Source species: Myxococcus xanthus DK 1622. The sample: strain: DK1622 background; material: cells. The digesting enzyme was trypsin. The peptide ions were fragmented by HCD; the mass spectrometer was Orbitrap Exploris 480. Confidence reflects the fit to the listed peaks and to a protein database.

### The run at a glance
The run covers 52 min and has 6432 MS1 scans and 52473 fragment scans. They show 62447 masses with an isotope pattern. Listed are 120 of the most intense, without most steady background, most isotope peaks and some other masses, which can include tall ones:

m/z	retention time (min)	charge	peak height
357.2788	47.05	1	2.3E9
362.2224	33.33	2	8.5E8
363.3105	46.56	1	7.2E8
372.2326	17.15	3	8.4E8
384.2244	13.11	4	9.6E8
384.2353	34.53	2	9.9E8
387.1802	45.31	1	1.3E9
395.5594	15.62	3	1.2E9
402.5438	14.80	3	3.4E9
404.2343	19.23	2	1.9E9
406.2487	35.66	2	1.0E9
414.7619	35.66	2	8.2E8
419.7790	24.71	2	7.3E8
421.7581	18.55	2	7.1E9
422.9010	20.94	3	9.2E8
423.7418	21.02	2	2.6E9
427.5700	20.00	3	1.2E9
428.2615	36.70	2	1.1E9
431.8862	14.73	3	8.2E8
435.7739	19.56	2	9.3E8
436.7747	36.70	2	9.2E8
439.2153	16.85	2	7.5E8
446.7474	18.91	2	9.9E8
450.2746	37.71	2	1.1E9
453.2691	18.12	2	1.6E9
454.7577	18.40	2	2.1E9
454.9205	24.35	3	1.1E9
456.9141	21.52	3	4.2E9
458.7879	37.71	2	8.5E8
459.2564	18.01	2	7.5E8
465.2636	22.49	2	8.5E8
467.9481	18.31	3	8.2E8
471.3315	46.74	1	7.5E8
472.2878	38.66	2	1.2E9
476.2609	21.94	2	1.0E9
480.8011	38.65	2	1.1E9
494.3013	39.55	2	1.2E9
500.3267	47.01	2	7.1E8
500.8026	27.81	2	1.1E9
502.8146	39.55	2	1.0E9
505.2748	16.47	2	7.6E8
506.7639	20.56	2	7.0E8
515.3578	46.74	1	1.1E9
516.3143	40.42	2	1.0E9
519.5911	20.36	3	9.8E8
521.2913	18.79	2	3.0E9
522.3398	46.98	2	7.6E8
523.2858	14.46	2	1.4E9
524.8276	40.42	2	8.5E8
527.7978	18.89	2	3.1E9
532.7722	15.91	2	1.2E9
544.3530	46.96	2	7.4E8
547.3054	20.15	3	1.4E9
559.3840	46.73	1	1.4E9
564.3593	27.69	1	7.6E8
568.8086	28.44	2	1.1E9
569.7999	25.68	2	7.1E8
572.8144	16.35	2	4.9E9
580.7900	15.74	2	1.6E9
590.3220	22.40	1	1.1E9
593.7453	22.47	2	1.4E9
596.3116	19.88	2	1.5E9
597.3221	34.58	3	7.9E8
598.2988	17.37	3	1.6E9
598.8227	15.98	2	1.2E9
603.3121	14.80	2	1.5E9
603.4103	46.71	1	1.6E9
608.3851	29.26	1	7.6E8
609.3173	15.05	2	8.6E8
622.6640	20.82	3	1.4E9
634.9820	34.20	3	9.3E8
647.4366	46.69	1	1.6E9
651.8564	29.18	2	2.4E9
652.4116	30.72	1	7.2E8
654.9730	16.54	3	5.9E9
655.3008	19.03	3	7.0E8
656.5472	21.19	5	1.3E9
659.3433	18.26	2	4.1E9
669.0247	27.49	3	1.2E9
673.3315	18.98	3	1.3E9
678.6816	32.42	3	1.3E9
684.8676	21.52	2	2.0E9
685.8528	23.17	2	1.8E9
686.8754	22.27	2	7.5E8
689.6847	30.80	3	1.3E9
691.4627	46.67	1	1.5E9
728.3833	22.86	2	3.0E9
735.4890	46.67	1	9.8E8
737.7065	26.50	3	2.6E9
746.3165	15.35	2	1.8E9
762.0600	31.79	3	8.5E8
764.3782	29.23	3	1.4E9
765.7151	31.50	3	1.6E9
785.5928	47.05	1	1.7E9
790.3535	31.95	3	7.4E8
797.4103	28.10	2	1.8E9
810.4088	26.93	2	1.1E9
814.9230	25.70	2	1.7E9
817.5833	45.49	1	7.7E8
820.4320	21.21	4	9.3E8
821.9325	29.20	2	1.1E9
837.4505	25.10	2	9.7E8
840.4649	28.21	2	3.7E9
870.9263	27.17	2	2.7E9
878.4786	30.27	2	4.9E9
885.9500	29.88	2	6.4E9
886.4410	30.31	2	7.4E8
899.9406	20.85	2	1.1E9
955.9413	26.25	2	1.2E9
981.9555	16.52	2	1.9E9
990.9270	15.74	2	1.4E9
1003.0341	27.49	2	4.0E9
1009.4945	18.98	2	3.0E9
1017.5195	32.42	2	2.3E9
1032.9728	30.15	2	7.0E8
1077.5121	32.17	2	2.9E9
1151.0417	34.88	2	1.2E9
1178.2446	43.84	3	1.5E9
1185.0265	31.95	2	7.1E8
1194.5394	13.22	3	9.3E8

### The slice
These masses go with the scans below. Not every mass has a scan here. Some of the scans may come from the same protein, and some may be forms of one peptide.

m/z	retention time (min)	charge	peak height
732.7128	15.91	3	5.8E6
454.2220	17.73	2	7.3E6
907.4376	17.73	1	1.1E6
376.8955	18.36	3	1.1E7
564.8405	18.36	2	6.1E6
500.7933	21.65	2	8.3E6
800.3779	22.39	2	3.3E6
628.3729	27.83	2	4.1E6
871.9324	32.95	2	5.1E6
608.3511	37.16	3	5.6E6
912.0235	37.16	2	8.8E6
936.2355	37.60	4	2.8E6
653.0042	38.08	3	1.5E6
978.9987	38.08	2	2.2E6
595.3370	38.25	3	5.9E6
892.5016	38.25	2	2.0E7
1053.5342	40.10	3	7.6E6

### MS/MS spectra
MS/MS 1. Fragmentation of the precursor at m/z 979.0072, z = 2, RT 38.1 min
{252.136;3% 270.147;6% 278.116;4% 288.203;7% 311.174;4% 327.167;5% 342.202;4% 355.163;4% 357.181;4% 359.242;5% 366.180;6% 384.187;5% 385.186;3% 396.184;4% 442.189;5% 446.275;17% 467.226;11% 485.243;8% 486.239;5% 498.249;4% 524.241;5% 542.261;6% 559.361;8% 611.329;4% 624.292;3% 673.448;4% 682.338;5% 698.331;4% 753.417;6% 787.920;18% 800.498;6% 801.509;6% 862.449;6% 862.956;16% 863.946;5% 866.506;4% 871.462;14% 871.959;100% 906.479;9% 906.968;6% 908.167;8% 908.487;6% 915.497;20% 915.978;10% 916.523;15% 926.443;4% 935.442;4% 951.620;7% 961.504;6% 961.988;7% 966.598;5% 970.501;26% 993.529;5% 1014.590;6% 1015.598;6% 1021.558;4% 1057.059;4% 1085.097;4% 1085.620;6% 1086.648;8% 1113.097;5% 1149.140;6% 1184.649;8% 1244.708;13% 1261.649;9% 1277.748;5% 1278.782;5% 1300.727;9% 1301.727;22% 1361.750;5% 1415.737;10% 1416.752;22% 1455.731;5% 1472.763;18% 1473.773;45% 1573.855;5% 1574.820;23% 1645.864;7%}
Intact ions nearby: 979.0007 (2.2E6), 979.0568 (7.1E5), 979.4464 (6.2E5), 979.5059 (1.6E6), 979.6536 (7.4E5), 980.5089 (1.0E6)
Potential peptides:
* AGSPATGN[Deamidated]GGTAVDQLLSALR (leaning)
* AGSPATGNGGTAVDQ[Deamidated]LLSALR (doubtful)
Peak annotations for the first candidate:
252.136 int PAT-H2O
270.147 int PAT
288.203 y_2
327.167 int PATG
357.181 int DQL
359.242 y_3
366.180 b_5-H2O
384.187 b_5
446.275 y_4
467.226 b_6-H2O
485.243 b_6
524.241 b_7-H2O
542.261 b_7
559.361 y_5
800.498 y_7
862.449 y_18-H2O++
862.956 y_18-NH3++
871.462 y_18++
970.501 prec-NH3++
1014.590 y_9
1015.598 y_9 isotope
1085.620 y_10
1300.727 y_13
1415.737 y_14
1455.731 y_15-NH3
1472.763 y_15

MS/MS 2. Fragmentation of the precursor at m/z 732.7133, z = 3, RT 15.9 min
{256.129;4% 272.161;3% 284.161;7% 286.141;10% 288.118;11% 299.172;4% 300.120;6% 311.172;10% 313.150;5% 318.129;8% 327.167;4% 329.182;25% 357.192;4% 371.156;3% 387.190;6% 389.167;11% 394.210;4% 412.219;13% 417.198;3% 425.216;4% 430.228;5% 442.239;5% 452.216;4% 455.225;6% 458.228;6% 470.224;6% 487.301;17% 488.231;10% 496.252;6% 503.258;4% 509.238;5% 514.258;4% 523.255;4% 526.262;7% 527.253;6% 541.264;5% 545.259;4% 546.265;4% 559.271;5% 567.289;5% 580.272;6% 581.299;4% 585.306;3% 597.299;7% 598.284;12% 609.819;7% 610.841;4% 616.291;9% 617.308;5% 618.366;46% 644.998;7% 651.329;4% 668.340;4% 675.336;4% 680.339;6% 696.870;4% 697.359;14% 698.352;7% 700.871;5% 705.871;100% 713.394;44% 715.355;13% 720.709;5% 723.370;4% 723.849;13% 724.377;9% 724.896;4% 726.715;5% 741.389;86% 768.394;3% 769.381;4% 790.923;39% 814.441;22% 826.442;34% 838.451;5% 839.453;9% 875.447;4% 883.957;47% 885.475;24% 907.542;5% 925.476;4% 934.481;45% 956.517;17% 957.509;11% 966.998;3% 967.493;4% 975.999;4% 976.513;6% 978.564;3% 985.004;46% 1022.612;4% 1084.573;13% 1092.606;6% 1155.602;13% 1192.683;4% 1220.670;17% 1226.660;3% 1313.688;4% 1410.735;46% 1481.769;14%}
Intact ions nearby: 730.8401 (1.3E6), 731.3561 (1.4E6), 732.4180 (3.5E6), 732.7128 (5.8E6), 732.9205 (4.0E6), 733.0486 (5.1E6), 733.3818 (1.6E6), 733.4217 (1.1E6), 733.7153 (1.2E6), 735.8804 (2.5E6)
Potential peptides:
* GAVTTDAVAPSAAQAATPEPSRK (confident)
Peak annotations:
256.129 int APS
272.161 int AVT
288.118 int TDA
300.120 int TTD-H2O
311.172 b_4-H2O
318.129 int TTD
327.167 int APSA
329.182 b_4
387.190 int TDAV
389.167 int TTDA
412.219 b_5-H2O
417.198 int VTTD
430.228 b_5
455.225 int PSAAQ
487.301 y_4
526.262 int PSAAQA
527.253 b_6-H2O
545.259 b_6
567.289 int PEPSR
598.284 b_7-H2O
616.291 b_7
696.870 y_14-H2O++
697.359 b_8-H2O
705.871 y_14++
713.394 y_6
715.355 b_8
726.715 prec-H2O+++
741.389 y_15++
768.394 b_9-H2O
790.923 y_16++
814.441 y_7
826.442 y_17++
875.447 y_18-NH3++
883.957 y_18++
885.475 y_8
925.476 y_19-H2O++
934.481 y_19++
956.517 y_9
975.999 y_20-H2O++
985.004 y_20++
1084.573 y_10
1155.602 y_11
1226.660 y_12
1313.688 y_13
1410.735 y_14
1481.769 y_15
Apparently also in the isolation window: IDGRPVGIVANQPK (2+, m/z 732.42): b_3 286.141, b_4 442.239, b_9 907.542, b_12 1220.670

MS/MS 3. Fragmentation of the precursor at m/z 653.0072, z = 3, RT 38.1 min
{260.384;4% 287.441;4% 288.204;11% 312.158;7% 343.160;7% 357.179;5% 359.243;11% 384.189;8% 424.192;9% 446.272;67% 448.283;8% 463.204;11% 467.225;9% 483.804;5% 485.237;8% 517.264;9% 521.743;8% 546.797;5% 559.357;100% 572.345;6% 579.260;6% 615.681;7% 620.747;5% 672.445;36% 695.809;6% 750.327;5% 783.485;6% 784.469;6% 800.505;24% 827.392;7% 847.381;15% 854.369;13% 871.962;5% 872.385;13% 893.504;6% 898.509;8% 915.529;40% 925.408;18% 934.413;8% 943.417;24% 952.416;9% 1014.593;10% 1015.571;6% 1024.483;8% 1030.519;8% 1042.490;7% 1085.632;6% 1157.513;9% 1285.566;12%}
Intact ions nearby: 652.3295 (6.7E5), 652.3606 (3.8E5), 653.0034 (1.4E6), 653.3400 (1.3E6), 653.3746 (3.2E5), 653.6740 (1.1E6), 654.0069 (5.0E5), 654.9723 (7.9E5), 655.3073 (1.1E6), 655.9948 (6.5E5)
Potential peptides:
* AGSPATGN[Deamidated]GGTAVDQLLSALR (fairly confident)
Peak annotations:
288.204 y_2
343.160 int VDQ
357.179 int DQL
359.243 y_3
384.189 b_5
446.272 y_4
467.225 b_6-H2O
485.237 b_6
559.357 y_5
672.445 y_6
783.485 y_7-NH3
800.505 y_7
854.369 b_11-H2O
872.385 b_11
898.509 y_8-NH3
915.529 y_8
925.408 b_12-H2O
943.417 b_12
1014.593 y_9
1024.483 b_13-H2O
1042.490 b_13
1085.632 y_10
1157.513 b_14
1285.566 b_15

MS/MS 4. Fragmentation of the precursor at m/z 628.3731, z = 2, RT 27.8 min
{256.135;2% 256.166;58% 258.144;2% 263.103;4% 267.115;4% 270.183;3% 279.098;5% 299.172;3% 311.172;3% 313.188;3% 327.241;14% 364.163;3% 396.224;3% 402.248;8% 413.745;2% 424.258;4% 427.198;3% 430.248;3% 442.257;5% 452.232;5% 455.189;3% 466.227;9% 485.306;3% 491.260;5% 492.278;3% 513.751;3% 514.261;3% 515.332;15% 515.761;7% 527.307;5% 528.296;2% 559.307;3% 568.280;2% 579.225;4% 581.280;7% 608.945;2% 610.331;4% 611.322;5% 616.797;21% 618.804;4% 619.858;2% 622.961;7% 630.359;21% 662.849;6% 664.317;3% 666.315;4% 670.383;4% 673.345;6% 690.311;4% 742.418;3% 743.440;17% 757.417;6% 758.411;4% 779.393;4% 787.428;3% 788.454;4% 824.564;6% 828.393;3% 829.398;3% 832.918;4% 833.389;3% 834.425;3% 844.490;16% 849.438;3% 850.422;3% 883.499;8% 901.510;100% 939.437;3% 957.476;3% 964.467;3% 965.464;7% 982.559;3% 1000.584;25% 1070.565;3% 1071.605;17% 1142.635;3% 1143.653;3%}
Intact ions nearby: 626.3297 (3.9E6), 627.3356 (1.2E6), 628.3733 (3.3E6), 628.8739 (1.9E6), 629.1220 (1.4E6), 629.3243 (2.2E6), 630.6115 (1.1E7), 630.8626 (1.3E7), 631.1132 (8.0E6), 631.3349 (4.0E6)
Potential peptides:
* LAAVGTIDLGAVR (confident)
Peak annotations:
256.166 b_3
258.144 int VGT
299.172 int AAVG
402.248 y_4
413.745 y_8-H2O++
442.257 y_9-H2O++
492.278 y_10-NH3++
515.332 y_5
527.307 y_11-H2O++
619.858 prec-NH3++
630.359 y_6
743.440 y_7
844.490 y_8
883.499 y_9-H2O
901.510 y_9
982.559 b_11
1000.584 y_10
1071.605 y_11

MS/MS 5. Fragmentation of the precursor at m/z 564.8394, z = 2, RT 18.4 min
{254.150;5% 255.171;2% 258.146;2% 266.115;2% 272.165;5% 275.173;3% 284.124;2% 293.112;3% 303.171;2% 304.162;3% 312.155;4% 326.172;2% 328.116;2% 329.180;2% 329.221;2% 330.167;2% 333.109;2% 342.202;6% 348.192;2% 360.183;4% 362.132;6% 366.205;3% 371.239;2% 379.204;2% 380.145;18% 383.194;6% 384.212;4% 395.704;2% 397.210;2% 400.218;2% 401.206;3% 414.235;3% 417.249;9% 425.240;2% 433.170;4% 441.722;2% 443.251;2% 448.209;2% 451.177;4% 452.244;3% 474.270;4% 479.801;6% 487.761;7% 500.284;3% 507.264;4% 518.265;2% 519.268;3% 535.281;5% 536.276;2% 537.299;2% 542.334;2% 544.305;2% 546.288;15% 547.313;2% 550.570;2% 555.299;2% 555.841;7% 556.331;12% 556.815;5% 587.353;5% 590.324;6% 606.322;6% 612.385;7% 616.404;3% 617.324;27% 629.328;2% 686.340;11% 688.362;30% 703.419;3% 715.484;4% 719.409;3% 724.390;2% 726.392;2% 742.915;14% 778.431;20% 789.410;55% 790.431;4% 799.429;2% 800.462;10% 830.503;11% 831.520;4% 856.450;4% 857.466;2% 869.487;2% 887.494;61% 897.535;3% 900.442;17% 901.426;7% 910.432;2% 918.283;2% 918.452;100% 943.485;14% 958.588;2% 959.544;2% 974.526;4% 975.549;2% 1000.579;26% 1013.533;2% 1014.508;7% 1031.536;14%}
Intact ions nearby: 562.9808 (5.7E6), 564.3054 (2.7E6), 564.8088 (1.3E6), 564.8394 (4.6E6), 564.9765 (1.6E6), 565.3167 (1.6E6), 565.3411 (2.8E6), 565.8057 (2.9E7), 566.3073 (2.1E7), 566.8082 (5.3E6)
Potential peptides:
* KLSGGVLLEGR (confident)
Peak annotations:
329.221 b_3
474.270 y_4
542.334 b_6
555.841 prec-H2O++
556.331 prec-NH3++
587.353 y_5
800.462 y_8
869.487 y_9-H2O
887.494 y_9
897.535 b_9
1000.579 y_10
Apparently also in the isolation window: VLETAAELER (2+, m/z 565.80): y_2 304.162, b_3 342.202, y_3 417.249, b_4 443.251, y_4 546.288, y_5 617.324, y_6 688.362, y_7 789.410, y_8 918.452, y_9 1031.536

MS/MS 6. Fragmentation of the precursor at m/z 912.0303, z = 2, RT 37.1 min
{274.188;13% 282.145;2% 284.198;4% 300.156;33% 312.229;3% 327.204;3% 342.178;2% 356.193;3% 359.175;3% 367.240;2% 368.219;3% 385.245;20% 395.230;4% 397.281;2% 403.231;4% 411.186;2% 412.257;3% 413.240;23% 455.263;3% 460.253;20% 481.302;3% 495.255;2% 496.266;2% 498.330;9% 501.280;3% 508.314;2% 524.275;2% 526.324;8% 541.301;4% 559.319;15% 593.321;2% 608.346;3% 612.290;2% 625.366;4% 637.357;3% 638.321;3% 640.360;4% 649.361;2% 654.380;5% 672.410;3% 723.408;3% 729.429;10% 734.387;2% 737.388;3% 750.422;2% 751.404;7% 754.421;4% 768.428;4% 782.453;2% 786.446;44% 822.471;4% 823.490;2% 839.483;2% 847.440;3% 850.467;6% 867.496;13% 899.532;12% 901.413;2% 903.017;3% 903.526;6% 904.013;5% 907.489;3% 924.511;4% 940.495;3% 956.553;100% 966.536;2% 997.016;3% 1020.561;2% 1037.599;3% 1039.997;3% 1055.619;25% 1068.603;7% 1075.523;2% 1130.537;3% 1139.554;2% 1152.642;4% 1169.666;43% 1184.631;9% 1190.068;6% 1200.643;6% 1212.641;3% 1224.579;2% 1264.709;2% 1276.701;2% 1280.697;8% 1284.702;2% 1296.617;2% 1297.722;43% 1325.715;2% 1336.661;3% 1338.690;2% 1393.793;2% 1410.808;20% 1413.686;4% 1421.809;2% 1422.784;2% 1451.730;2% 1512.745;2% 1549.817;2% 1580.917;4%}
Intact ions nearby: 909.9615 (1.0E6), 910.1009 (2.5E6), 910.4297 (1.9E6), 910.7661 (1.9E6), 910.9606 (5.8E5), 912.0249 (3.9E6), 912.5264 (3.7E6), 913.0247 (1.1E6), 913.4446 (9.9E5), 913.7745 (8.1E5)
Potential peptides:
* LEGLLQNVGLGGIVGEVR (fairly confident)
Peak annotations:
274.188 y_2
282.145 b_3-H2O
284.198 int GLL
300.156 b_3
327.204 int VGLG
342.178 int QNV
356.193 int LQN
385.245 a_4
395.230 b_4-H2O
403.231 y_3
412.257 int GLLQ
413.240 b_4
455.263 int LQNV
460.253 y_4
498.330 a_5
508.314 b_5-H2O
526.324 b_5
559.319 y_5
637.357 b_6-NH3
640.360 y_13-H2O++
649.361 y_13++
654.380 b_6
672.410 y_6
729.429 y_7
750.422 b_7-H2O
751.404 b_7-NH3
768.428 b_7
782.453 y_16-NH3++
786.446 y_8
850.467 b_8-NH3
867.496 b_8
899.532 y_9
903.017 prec-H2O++
903.526 prec-H2O++ isotope
907.489 b_9-NH3
924.511 b_9
956.553 y_10
1037.599 b_10
1055.619 y_11
1152.642 y_12-NH3
1169.666 y_12
1280.697 y_13-NH3
1297.722 y_13
1393.793 y_14-NH3
1410.808 y_14
1580.917 y_16

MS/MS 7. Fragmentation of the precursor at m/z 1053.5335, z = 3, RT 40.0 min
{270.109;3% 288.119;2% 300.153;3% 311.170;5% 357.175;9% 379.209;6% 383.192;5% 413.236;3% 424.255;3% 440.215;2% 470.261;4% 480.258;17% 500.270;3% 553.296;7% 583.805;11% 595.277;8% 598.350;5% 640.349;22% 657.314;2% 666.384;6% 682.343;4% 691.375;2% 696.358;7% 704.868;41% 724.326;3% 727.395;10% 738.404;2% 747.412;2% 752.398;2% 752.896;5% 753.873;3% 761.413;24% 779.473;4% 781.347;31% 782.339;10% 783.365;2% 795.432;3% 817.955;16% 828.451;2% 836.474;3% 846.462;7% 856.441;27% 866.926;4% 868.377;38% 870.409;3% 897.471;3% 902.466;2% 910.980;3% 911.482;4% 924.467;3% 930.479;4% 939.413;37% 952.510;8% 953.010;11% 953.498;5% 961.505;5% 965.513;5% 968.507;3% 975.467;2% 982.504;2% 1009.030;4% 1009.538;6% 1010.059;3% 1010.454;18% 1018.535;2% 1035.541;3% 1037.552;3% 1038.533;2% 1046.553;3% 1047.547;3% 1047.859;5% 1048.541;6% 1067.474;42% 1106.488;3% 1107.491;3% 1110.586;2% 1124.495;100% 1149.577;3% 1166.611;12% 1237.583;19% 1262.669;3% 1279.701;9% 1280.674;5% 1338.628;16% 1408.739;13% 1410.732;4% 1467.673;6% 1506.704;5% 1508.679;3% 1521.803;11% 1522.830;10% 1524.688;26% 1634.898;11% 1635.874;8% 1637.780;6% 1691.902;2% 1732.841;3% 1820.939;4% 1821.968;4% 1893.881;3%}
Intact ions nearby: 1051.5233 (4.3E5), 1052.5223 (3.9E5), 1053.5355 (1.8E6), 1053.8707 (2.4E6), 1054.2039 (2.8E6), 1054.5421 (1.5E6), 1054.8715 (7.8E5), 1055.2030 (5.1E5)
Potential peptides:
* DAGLKLEEPVNLELLGETLGGAASGEDTGFR (confident)
Peak annotations:
270.109 int GET-H2O
288.119 int GET
300.153 int LGE
311.170 int PVN
357.175 b_4
379.209 y_3
413.236 int ELLG
424.255 int PVNL
440.215 int EPVN
470.261 int NLEL
480.258 y_4
500.270 int KLEE
553.296 int PVNLE
583.805 b_11++
595.277 y_5
598.350 b_6
640.349 b_12++
666.384 int PVNLEL
696.358 b_13-NH3++
704.868 b_13++
724.326 y_6
727.395 b_7
752.398 b_14-H2O++
752.896 b_14-NH3++
761.413 b_14++
781.347 y_7
817.955 b_15++
828.451 a_8
846.462 b_16++
856.441 b_8
866.926 y_18-H2O++
868.377 y_8
902.466 b_17-NH3++
910.980 b_17++
911.482 b_17++ isotope
939.413 y_9
952.510 b_18-H2O++
953.010 b_18-NH3++
953.498 b_9
961.505 b_18++
1009.030 b_19-H2O++
1009.538 b_19-NH3++
1010.454 y_10
1035.541 b_10-NH3
1037.552 b_20-H2O++
1046.553 b_20++
1047.547 prec-H2O+++
1047.859 prec-NH3+++
1067.474 y_11
1106.488 y_12-H2O
1107.491 y_12-H2O isotope
1110.586 b_22++
1124.495 y_12
1149.577 b_11-NH3
1166.611 b_11
1237.583 y_13
1262.669 b_12-NH3
1279.701 b_12
1338.628 y_14
1408.739 b_13
1467.673 y_15
1506.704 y_16-H2O
1521.803 b_14
1524.688 y_16
1634.898 b_15
1637.780 y_17
1691.902 b_16
1732.841 y_18-H2O
1820.939 b_17

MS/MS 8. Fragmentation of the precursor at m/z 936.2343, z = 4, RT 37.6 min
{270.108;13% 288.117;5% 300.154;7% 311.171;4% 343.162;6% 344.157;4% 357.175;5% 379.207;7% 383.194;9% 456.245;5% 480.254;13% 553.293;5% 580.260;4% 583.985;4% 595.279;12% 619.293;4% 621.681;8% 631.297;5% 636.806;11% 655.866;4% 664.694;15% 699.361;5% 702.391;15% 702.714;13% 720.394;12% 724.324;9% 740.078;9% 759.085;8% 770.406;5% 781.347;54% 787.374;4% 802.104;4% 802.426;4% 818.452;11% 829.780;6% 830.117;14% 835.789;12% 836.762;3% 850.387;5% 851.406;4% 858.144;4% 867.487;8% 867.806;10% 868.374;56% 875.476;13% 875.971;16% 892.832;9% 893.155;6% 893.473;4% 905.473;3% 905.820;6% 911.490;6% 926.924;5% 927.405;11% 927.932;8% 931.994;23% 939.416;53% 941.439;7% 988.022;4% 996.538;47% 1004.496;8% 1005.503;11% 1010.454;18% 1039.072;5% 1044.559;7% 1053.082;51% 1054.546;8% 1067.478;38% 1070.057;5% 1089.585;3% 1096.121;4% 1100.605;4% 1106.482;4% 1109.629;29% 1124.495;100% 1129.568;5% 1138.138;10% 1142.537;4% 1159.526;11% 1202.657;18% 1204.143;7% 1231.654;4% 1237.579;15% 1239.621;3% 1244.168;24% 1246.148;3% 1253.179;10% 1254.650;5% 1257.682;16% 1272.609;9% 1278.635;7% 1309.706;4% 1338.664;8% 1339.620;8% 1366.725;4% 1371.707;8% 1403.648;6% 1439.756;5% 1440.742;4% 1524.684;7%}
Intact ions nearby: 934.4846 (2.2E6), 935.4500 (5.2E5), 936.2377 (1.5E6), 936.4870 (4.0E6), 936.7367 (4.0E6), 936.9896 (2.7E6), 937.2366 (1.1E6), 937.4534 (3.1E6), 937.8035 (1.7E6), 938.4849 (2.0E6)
Compared with scan 7, the neutral mass is about 583.33 Da heavier. The peaks in common include scan 7's y_7, y_8, y_9, y_10, y_11, y_12, y_13 and y_16. Shifted by that mass, divided by the ion's charge: scan 7's b_8 to 1439.756 (b_13 here), b_11++ to 875.476 (b_16++ here), b_13++ to 996.538 (b_18++ here), b_14++ to 1053.082 (b_19++ here), b_15++ to 1109.629 (b_20++ here).
Potential peptides:
* VDQIKDAGLKLEEPVNLELLGETLGGAASGEDTGFR (confident)
Peak annotations:
270.108 int GET-H2O
288.117 int GET
300.154 int LGE
311.171 int PVN
343.162 b_3
357.175 int DQI
379.207 y_3
456.245 b_4
480.254 y_4
583.985 b_16+++
595.279 y_5
619.293 y_13++
621.681 b_17+++
655.866 b_12++
664.694 b_18+++
699.361 b_6
702.391 b_19+++
720.394 b_13++
724.324 y_6
740.078 b_20+++
759.085 b_21+++
770.406 b_7
781.347 y_7
802.104 b_22+++
818.452 b_15++
835.789 b_23+++
868.374 y_8
875.476 b_16++
875.971 b_16++ isotope
911.490 b_26+++
931.994 prec-NH3++++
939.416 y_9
988.022 b_18-NH3++
996.538 b_18++
1010.454 y_10
1044.559 b_19-NH3++
1053.082 b_19++
1067.478 y_11
1100.605 b_20-H2O++
1106.482 y_12-H2O
1109.629 b_20++
1124.495 y_12
1138.138 b_21++
1202.657 b_22++
1237.579 y_13
1244.168 b_23-H2O++
1253.179 b_23++
1272.609 y_25-NH3++
1309.706 b_24++
1366.725 b_26++
1439.756 b_13
1524.684 y_16

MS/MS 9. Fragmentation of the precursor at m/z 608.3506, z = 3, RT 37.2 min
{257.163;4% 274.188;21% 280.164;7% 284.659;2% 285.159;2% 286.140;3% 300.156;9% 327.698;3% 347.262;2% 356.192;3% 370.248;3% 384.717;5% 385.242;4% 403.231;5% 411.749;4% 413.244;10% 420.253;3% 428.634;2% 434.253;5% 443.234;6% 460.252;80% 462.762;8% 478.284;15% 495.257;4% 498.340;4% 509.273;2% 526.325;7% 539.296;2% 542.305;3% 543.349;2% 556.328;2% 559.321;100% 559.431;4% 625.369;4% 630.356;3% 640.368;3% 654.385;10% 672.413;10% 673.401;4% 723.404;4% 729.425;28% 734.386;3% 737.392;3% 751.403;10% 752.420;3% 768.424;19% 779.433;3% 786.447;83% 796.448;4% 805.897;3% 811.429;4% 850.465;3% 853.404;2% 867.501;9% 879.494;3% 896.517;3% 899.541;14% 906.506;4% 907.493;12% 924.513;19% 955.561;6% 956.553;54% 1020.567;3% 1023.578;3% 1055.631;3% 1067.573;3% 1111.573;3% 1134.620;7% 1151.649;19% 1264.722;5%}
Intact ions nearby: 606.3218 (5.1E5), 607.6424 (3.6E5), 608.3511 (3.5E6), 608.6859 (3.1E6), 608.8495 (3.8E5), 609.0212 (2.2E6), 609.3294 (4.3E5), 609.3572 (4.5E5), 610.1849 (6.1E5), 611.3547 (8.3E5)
The same neutral mass as scan 6, in a different charge state and at about the same time. The peaks in common include scan 6's y_4, y_5, y_6, y_7, y_8, y_9, y_10 and y_11.
Potential peptides:
* LEGLLQNVGLGGIVGEVR (confident)
Peak annotations:
257.163 y_2-NH3
274.188 y_2
280.164 y_5++
286.140 int VGE
300.156 b_3
327.698 y_6-H2O++
356.192 int LQN
384.717 y_8-H2O++
385.242 a_4
403.231 y_3
413.244 b_4
460.252 y_4
526.325 b_5
559.321 y_5
640.368 y_13-H2O++
654.385 b_6
672.413 y_6
729.425 y_7
751.403 b_7-NH3
768.424 b_7
786.447 y_8
850.465 b_8-NH3
867.501 b_8
896.517 a_9
899.541 y_9
906.506 b_9-H2O
907.493 b_9-NH3
924.513 b_9
956.553 y_10
1020.567 b_10-NH3
1055.631 y_11
1134.620 b_12-NH3
1151.649 b_12
1264.722 b_13

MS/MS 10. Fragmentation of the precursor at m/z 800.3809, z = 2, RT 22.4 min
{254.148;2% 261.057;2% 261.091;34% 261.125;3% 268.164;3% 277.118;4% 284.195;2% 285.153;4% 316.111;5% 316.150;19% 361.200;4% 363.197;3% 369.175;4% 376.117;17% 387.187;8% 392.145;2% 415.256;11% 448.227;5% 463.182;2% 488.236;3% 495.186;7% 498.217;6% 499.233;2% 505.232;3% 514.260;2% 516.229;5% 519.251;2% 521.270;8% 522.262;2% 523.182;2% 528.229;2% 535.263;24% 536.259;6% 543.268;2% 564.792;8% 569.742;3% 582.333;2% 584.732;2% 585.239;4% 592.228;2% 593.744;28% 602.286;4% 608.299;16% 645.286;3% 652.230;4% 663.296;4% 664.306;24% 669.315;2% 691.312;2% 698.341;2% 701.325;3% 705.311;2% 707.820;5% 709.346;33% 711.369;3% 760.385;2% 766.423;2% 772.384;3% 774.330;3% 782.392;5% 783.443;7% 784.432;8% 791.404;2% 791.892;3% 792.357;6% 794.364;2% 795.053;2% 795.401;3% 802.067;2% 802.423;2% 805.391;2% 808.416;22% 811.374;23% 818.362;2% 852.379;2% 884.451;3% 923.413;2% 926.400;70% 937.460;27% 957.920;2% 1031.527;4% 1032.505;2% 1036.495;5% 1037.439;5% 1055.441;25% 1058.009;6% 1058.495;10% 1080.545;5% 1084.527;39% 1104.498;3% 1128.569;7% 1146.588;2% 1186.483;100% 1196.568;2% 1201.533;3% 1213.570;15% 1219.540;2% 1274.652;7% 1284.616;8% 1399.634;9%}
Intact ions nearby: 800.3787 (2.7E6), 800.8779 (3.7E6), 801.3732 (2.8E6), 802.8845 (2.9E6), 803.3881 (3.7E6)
Potential peptides:
* SLDAEFEVTSGTTSR (confident)
Peak annotations:
316.111 int DAE
316.150 b_3
363.197 y_3
369.175 b_4-H2O
387.187 b_4
463.182 int DAEF
488.236 a_5
498.217 b_5-H2O
505.232 int EFEV
516.229 b_5
521.270 y_5
608.299 y_6
645.286 b_6-H2O
663.296 b_6
691.312 y_13-H2O++
709.346 y_7
774.330 b_7-H2O
808.416 y_8
937.460 y_9
1084.527 y_10
1213.570 y_11
1219.540 b_12-H2O
1284.616 y_12
1399.634 y_13

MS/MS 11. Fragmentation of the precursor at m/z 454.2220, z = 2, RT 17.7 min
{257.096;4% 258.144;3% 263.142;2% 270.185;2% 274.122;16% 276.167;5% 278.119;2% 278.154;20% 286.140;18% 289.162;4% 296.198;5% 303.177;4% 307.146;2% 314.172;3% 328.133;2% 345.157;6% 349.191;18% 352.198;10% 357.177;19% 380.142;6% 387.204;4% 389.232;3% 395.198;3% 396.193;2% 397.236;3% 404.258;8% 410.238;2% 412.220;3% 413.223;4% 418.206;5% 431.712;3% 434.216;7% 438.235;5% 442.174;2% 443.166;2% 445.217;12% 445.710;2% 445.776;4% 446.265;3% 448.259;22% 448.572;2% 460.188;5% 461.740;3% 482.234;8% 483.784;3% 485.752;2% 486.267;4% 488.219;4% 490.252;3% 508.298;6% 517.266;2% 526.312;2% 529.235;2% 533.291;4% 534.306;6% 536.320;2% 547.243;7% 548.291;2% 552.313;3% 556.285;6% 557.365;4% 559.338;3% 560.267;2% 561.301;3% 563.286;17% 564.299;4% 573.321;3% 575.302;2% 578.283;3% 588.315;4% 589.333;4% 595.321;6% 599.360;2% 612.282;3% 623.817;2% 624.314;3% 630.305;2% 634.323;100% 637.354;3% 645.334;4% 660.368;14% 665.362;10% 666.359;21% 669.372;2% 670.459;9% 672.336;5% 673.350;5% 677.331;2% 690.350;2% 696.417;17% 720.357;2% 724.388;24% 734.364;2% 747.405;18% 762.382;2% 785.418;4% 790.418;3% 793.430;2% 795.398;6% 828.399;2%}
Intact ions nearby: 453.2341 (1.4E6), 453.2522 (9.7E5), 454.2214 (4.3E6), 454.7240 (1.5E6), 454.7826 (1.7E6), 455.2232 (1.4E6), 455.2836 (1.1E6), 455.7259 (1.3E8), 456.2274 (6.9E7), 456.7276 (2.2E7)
Potential peptides:
* C[Carbamidomethyl]LADVAMK (confident)
Peak annotations:
274.122 b_2
278.154 y_2
286.140 int ADV
345.157 b_3
349.191 y_3
357.177 int ADVA
442.174 b_4-H2O
445.217 prec-H2O++
445.710 prec-NH3++
448.259 y_4
460.188 b_4
563.286 y_5
612.282 b_6-H2O
634.323 y_6
747.405 y_7

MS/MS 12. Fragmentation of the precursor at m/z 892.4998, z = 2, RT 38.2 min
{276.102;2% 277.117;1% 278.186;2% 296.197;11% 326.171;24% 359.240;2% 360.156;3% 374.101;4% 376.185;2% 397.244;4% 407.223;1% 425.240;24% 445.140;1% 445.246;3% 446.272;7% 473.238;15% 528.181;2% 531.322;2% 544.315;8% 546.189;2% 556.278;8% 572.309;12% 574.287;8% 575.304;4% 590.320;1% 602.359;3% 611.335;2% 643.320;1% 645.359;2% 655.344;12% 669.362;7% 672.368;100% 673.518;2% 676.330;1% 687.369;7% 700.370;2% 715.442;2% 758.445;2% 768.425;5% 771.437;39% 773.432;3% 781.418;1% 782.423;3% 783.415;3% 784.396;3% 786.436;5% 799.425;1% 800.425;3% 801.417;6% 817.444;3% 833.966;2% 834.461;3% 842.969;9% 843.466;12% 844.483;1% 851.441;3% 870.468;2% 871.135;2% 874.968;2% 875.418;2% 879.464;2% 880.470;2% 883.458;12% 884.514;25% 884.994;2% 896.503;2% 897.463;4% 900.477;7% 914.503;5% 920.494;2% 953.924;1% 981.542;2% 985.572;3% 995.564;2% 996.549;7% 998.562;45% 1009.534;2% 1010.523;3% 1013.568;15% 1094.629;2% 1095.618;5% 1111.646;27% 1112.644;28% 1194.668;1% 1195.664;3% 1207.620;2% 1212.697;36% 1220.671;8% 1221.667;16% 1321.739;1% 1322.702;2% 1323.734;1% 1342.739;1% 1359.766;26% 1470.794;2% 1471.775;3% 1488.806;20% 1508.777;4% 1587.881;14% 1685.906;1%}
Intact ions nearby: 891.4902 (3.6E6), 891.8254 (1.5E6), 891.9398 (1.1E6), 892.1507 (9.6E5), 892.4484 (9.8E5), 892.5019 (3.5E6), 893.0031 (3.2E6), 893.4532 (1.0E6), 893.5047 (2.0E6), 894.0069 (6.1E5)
Potential peptides:
* VPVEFTLNLVPESLAR (confident)
Peak annotations:
277.117 int EF
278.186 b_3-H2O
296.197 b_3
326.171 int PVE
359.240 y_3
376.185 int VEF
397.244 a_4
425.240 b_4
446.272 y_4
473.238 int PVEF
544.315 a_5
572.309 b_5
574.287 int PVEFT
655.344 b_6-H2O
672.368 y_6
687.369 int PVEFTL
758.445 a_7
768.425 b_7-H2O
771.437 y_7
786.436 b_7
833.966 y_15-H2O++
834.461 y_15-NH3++
842.969 y_15++
843.466 y_15++ isotope
883.458 b_8-NH3
884.514 y_8
900.477 b_8
981.542 y_9-NH3
985.572 a_9
995.564 b_9-H2O
996.549 b_9-NH3
998.562 y_9
1013.568 b_9
1094.629 b_10-H2O
1095.618 b_10-NH3
1111.646 y_10
1112.644 b_10
1195.664 y_11-NH3
1212.697 y_11
1342.739 y_12-NH3
1359.766 y_12
1470.794 y_13-H2O
1471.775 y_13-NH3
1488.806 y_13
1587.881 y_14

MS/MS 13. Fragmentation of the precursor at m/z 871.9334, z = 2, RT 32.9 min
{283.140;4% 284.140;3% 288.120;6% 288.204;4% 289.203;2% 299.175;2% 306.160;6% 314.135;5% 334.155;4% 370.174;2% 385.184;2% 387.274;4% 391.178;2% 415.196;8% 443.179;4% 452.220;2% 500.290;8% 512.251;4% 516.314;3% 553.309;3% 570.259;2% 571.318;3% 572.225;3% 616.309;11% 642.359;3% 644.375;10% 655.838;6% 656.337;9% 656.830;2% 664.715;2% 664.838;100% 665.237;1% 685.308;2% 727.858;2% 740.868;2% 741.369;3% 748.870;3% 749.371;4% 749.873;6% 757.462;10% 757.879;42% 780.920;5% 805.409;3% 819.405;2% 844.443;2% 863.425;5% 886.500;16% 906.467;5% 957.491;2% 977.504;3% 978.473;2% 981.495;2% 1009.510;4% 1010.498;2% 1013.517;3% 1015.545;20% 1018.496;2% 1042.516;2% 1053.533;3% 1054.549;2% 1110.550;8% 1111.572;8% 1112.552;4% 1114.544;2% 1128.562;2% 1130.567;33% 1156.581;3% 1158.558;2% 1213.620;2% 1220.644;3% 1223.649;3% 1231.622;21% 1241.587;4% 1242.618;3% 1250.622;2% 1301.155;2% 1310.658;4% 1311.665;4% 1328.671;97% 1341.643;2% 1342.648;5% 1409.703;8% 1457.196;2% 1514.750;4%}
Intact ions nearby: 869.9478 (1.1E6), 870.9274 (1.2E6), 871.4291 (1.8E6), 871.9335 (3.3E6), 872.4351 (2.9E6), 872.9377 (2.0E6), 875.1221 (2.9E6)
Potential peptides:
* FWGELGFTYAAPNAAK (fairly confident)
Peak annotations:
306.160 a_2
334.155 b_2
391.178 b_3
500.290 y_5
571.318 y_6
642.359 y_7
805.409 y_8
863.425 prec-NH3++
906.467 y_9
1053.533 y_10
1110.550 y_11
1223.649 y_12
1409.703 y_14

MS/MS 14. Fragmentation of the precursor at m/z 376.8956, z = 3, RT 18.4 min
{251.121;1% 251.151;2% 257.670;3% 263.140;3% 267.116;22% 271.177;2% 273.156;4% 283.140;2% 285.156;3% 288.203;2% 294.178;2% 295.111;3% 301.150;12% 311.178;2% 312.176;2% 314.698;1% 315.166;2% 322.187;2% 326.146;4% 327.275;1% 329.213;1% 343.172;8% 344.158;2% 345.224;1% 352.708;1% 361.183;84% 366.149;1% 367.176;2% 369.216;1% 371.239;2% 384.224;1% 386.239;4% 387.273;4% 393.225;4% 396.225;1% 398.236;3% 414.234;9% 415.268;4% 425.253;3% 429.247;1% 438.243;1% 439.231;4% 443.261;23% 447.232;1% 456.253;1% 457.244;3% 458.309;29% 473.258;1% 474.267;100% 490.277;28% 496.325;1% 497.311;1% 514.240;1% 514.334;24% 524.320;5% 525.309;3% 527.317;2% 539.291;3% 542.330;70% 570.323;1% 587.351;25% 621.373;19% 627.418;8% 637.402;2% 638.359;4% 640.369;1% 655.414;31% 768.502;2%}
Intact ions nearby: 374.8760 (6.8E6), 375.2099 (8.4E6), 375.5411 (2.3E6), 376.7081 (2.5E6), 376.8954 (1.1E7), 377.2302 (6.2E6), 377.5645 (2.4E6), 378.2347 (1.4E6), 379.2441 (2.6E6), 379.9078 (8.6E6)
Same neutral mass as scan 5, at another charge and at about the same time. The peaks in common include scan 5's b_6, y_4 and y_5.
Potential peptides:
* KLSGGVLLEGR (confident)
Peak annotations:
294.178 y_5++
301.150 int SGGV
315.166 int LSGG
343.172 y_3-H2O
344.158 y_3-NH3
361.183 y_3
369.216 b_4-NH3
386.239 b_4
415.268 a_5
425.253 b_5-H2O
443.261 b_5
456.253 y_4-H2O
457.244 y_4-NH3
474.267 y_4
514.334 a_6
524.320 b_6-H2O
542.330 b_6
570.323 y_5-NH3
587.351 y_5
627.418 a_7
637.402 b_7-H2O
655.414 b_7
768.502 b_8

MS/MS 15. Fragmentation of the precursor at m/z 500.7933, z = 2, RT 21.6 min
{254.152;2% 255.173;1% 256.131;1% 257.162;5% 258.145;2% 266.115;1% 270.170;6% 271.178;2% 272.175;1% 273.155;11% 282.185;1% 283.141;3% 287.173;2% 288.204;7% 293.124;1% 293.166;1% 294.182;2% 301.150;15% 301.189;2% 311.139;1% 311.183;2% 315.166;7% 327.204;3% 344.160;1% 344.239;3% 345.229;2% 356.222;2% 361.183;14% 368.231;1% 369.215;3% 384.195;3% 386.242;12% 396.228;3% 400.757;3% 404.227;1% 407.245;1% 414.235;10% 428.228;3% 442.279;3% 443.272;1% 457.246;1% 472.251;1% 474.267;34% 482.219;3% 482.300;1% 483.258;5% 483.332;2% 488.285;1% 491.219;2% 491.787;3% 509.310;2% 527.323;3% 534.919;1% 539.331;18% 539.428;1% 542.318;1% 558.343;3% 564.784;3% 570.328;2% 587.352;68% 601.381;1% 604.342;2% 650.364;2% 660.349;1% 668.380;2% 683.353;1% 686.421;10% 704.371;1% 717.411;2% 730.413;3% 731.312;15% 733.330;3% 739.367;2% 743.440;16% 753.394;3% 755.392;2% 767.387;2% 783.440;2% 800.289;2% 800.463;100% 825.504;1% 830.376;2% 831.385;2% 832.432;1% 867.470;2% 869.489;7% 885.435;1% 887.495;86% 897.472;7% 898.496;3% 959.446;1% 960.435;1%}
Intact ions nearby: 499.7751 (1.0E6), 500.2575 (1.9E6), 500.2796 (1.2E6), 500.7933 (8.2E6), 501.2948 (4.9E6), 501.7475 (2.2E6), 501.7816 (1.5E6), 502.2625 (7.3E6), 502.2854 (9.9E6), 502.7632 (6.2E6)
Compared with scan 5, the neutral mass is about 128.09 Da lighter. Recurring here: that scan's y_4, y_5, y_8 and y_9. Moved by the same mass: scan 5's b_6 to 414.235 (b_5 here).
Potential peptides:
* LSGGVLLEGR (confident)
Peak annotations:
258.145 b_3
287.173 a_4
294.182 y_5++
301.150 int SGGV
315.166 b_4
327.204 int GGVL
344.160 y_3-NH3
361.183 y_3
386.242 a_5
396.228 b_5-H2O
414.235 b_5
457.246 y_4-NH3
474.267 y_4
491.787 prec-H2O++
509.310 b_6-H2O
527.323 b_6
570.328 y_5-NH3
587.352 y_5
686.421 y_6
743.440 y_7
783.440 y_8-NH3
800.463 y_8
869.489 y_9-H2O
887.495 y_9

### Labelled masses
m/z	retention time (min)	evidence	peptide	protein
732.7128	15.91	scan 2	GAVTTDAVAPSAAQAATPEPSRK	Uncharacterized protein (Q1D088)
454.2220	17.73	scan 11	C[Carbamidomethyl]LADVAMK	Ribosomal protein L32p (Q1D337)
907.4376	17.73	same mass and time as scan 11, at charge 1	C[Carbamidomethyl]LADVAMK	Ribosomal protein L32p (Q1D337)
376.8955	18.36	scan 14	KLSGGVLLEGR	Ribosomal protein L32p (Q1D337)
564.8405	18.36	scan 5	KLSGGVLLEGR	Ribosomal protein L32p (Q1D337)
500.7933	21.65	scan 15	LSGGVLLEGR	Ribosomal protein L32p (Q1D337)
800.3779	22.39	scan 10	SLDAEFEVTSGTTSR	Uncharacterized protein (Q1D088)
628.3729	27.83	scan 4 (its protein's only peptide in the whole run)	LAAVGTIDLGAVR	DUF3108 domain-containing protein (Q1D917) (rests on one peptide)
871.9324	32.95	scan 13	FWGELGFTYAAPNAAK	Uncharacterized protein (Q1D088)
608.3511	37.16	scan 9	LEGLLQNVGLGGIVGEVR	Uncharacterized protein (Q1D088)
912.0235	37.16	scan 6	LEGLLQNVGLGGIVGEVR	Uncharacterized protein (Q1D088)
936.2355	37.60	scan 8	VDQIKDAGLKLEEPVNLELLGETLGGAASGEDTGFR	Ribosomal protein L32p (Q1D337)
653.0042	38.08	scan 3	AGSPATGN[Deamidated]GGTAVDQLLSALR	Uncharacterized protein (Q1D088)
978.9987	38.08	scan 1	AGSPATGN[Deamidated]GGTAVDQLLSALR (site uncertain)	Uncharacterized protein (Q1D088)
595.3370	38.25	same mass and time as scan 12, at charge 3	VPVEFTLNLVPESLAR	Ribosomal protein L32p (Q1D337)
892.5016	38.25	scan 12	VPVEFTLNLVPESLAR	Ribosomal protein L32p (Q1D337)
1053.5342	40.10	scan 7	DAGLKLEEPVNLELLGETLGGAASGEDTGFR	Ribosomal protein L32p (Q1D337)

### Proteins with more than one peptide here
- Scans 1, 2, 3, 6, 9, 10 and 13: 5 peptides of Uncharacterized protein (MXAN_5798, Q1D088). These scans cover residues 110-127, 191-213, 262-282 and 312-342 of its 382 residues.
- Scans 5, 7, 8, 11, 12, 14 and 15: 6 peptides of Ribosomal protein L32p (MXAN_4774, Q1D337). These scans cover residues 5-40, 53-63 and 75-98 of its 200 residues.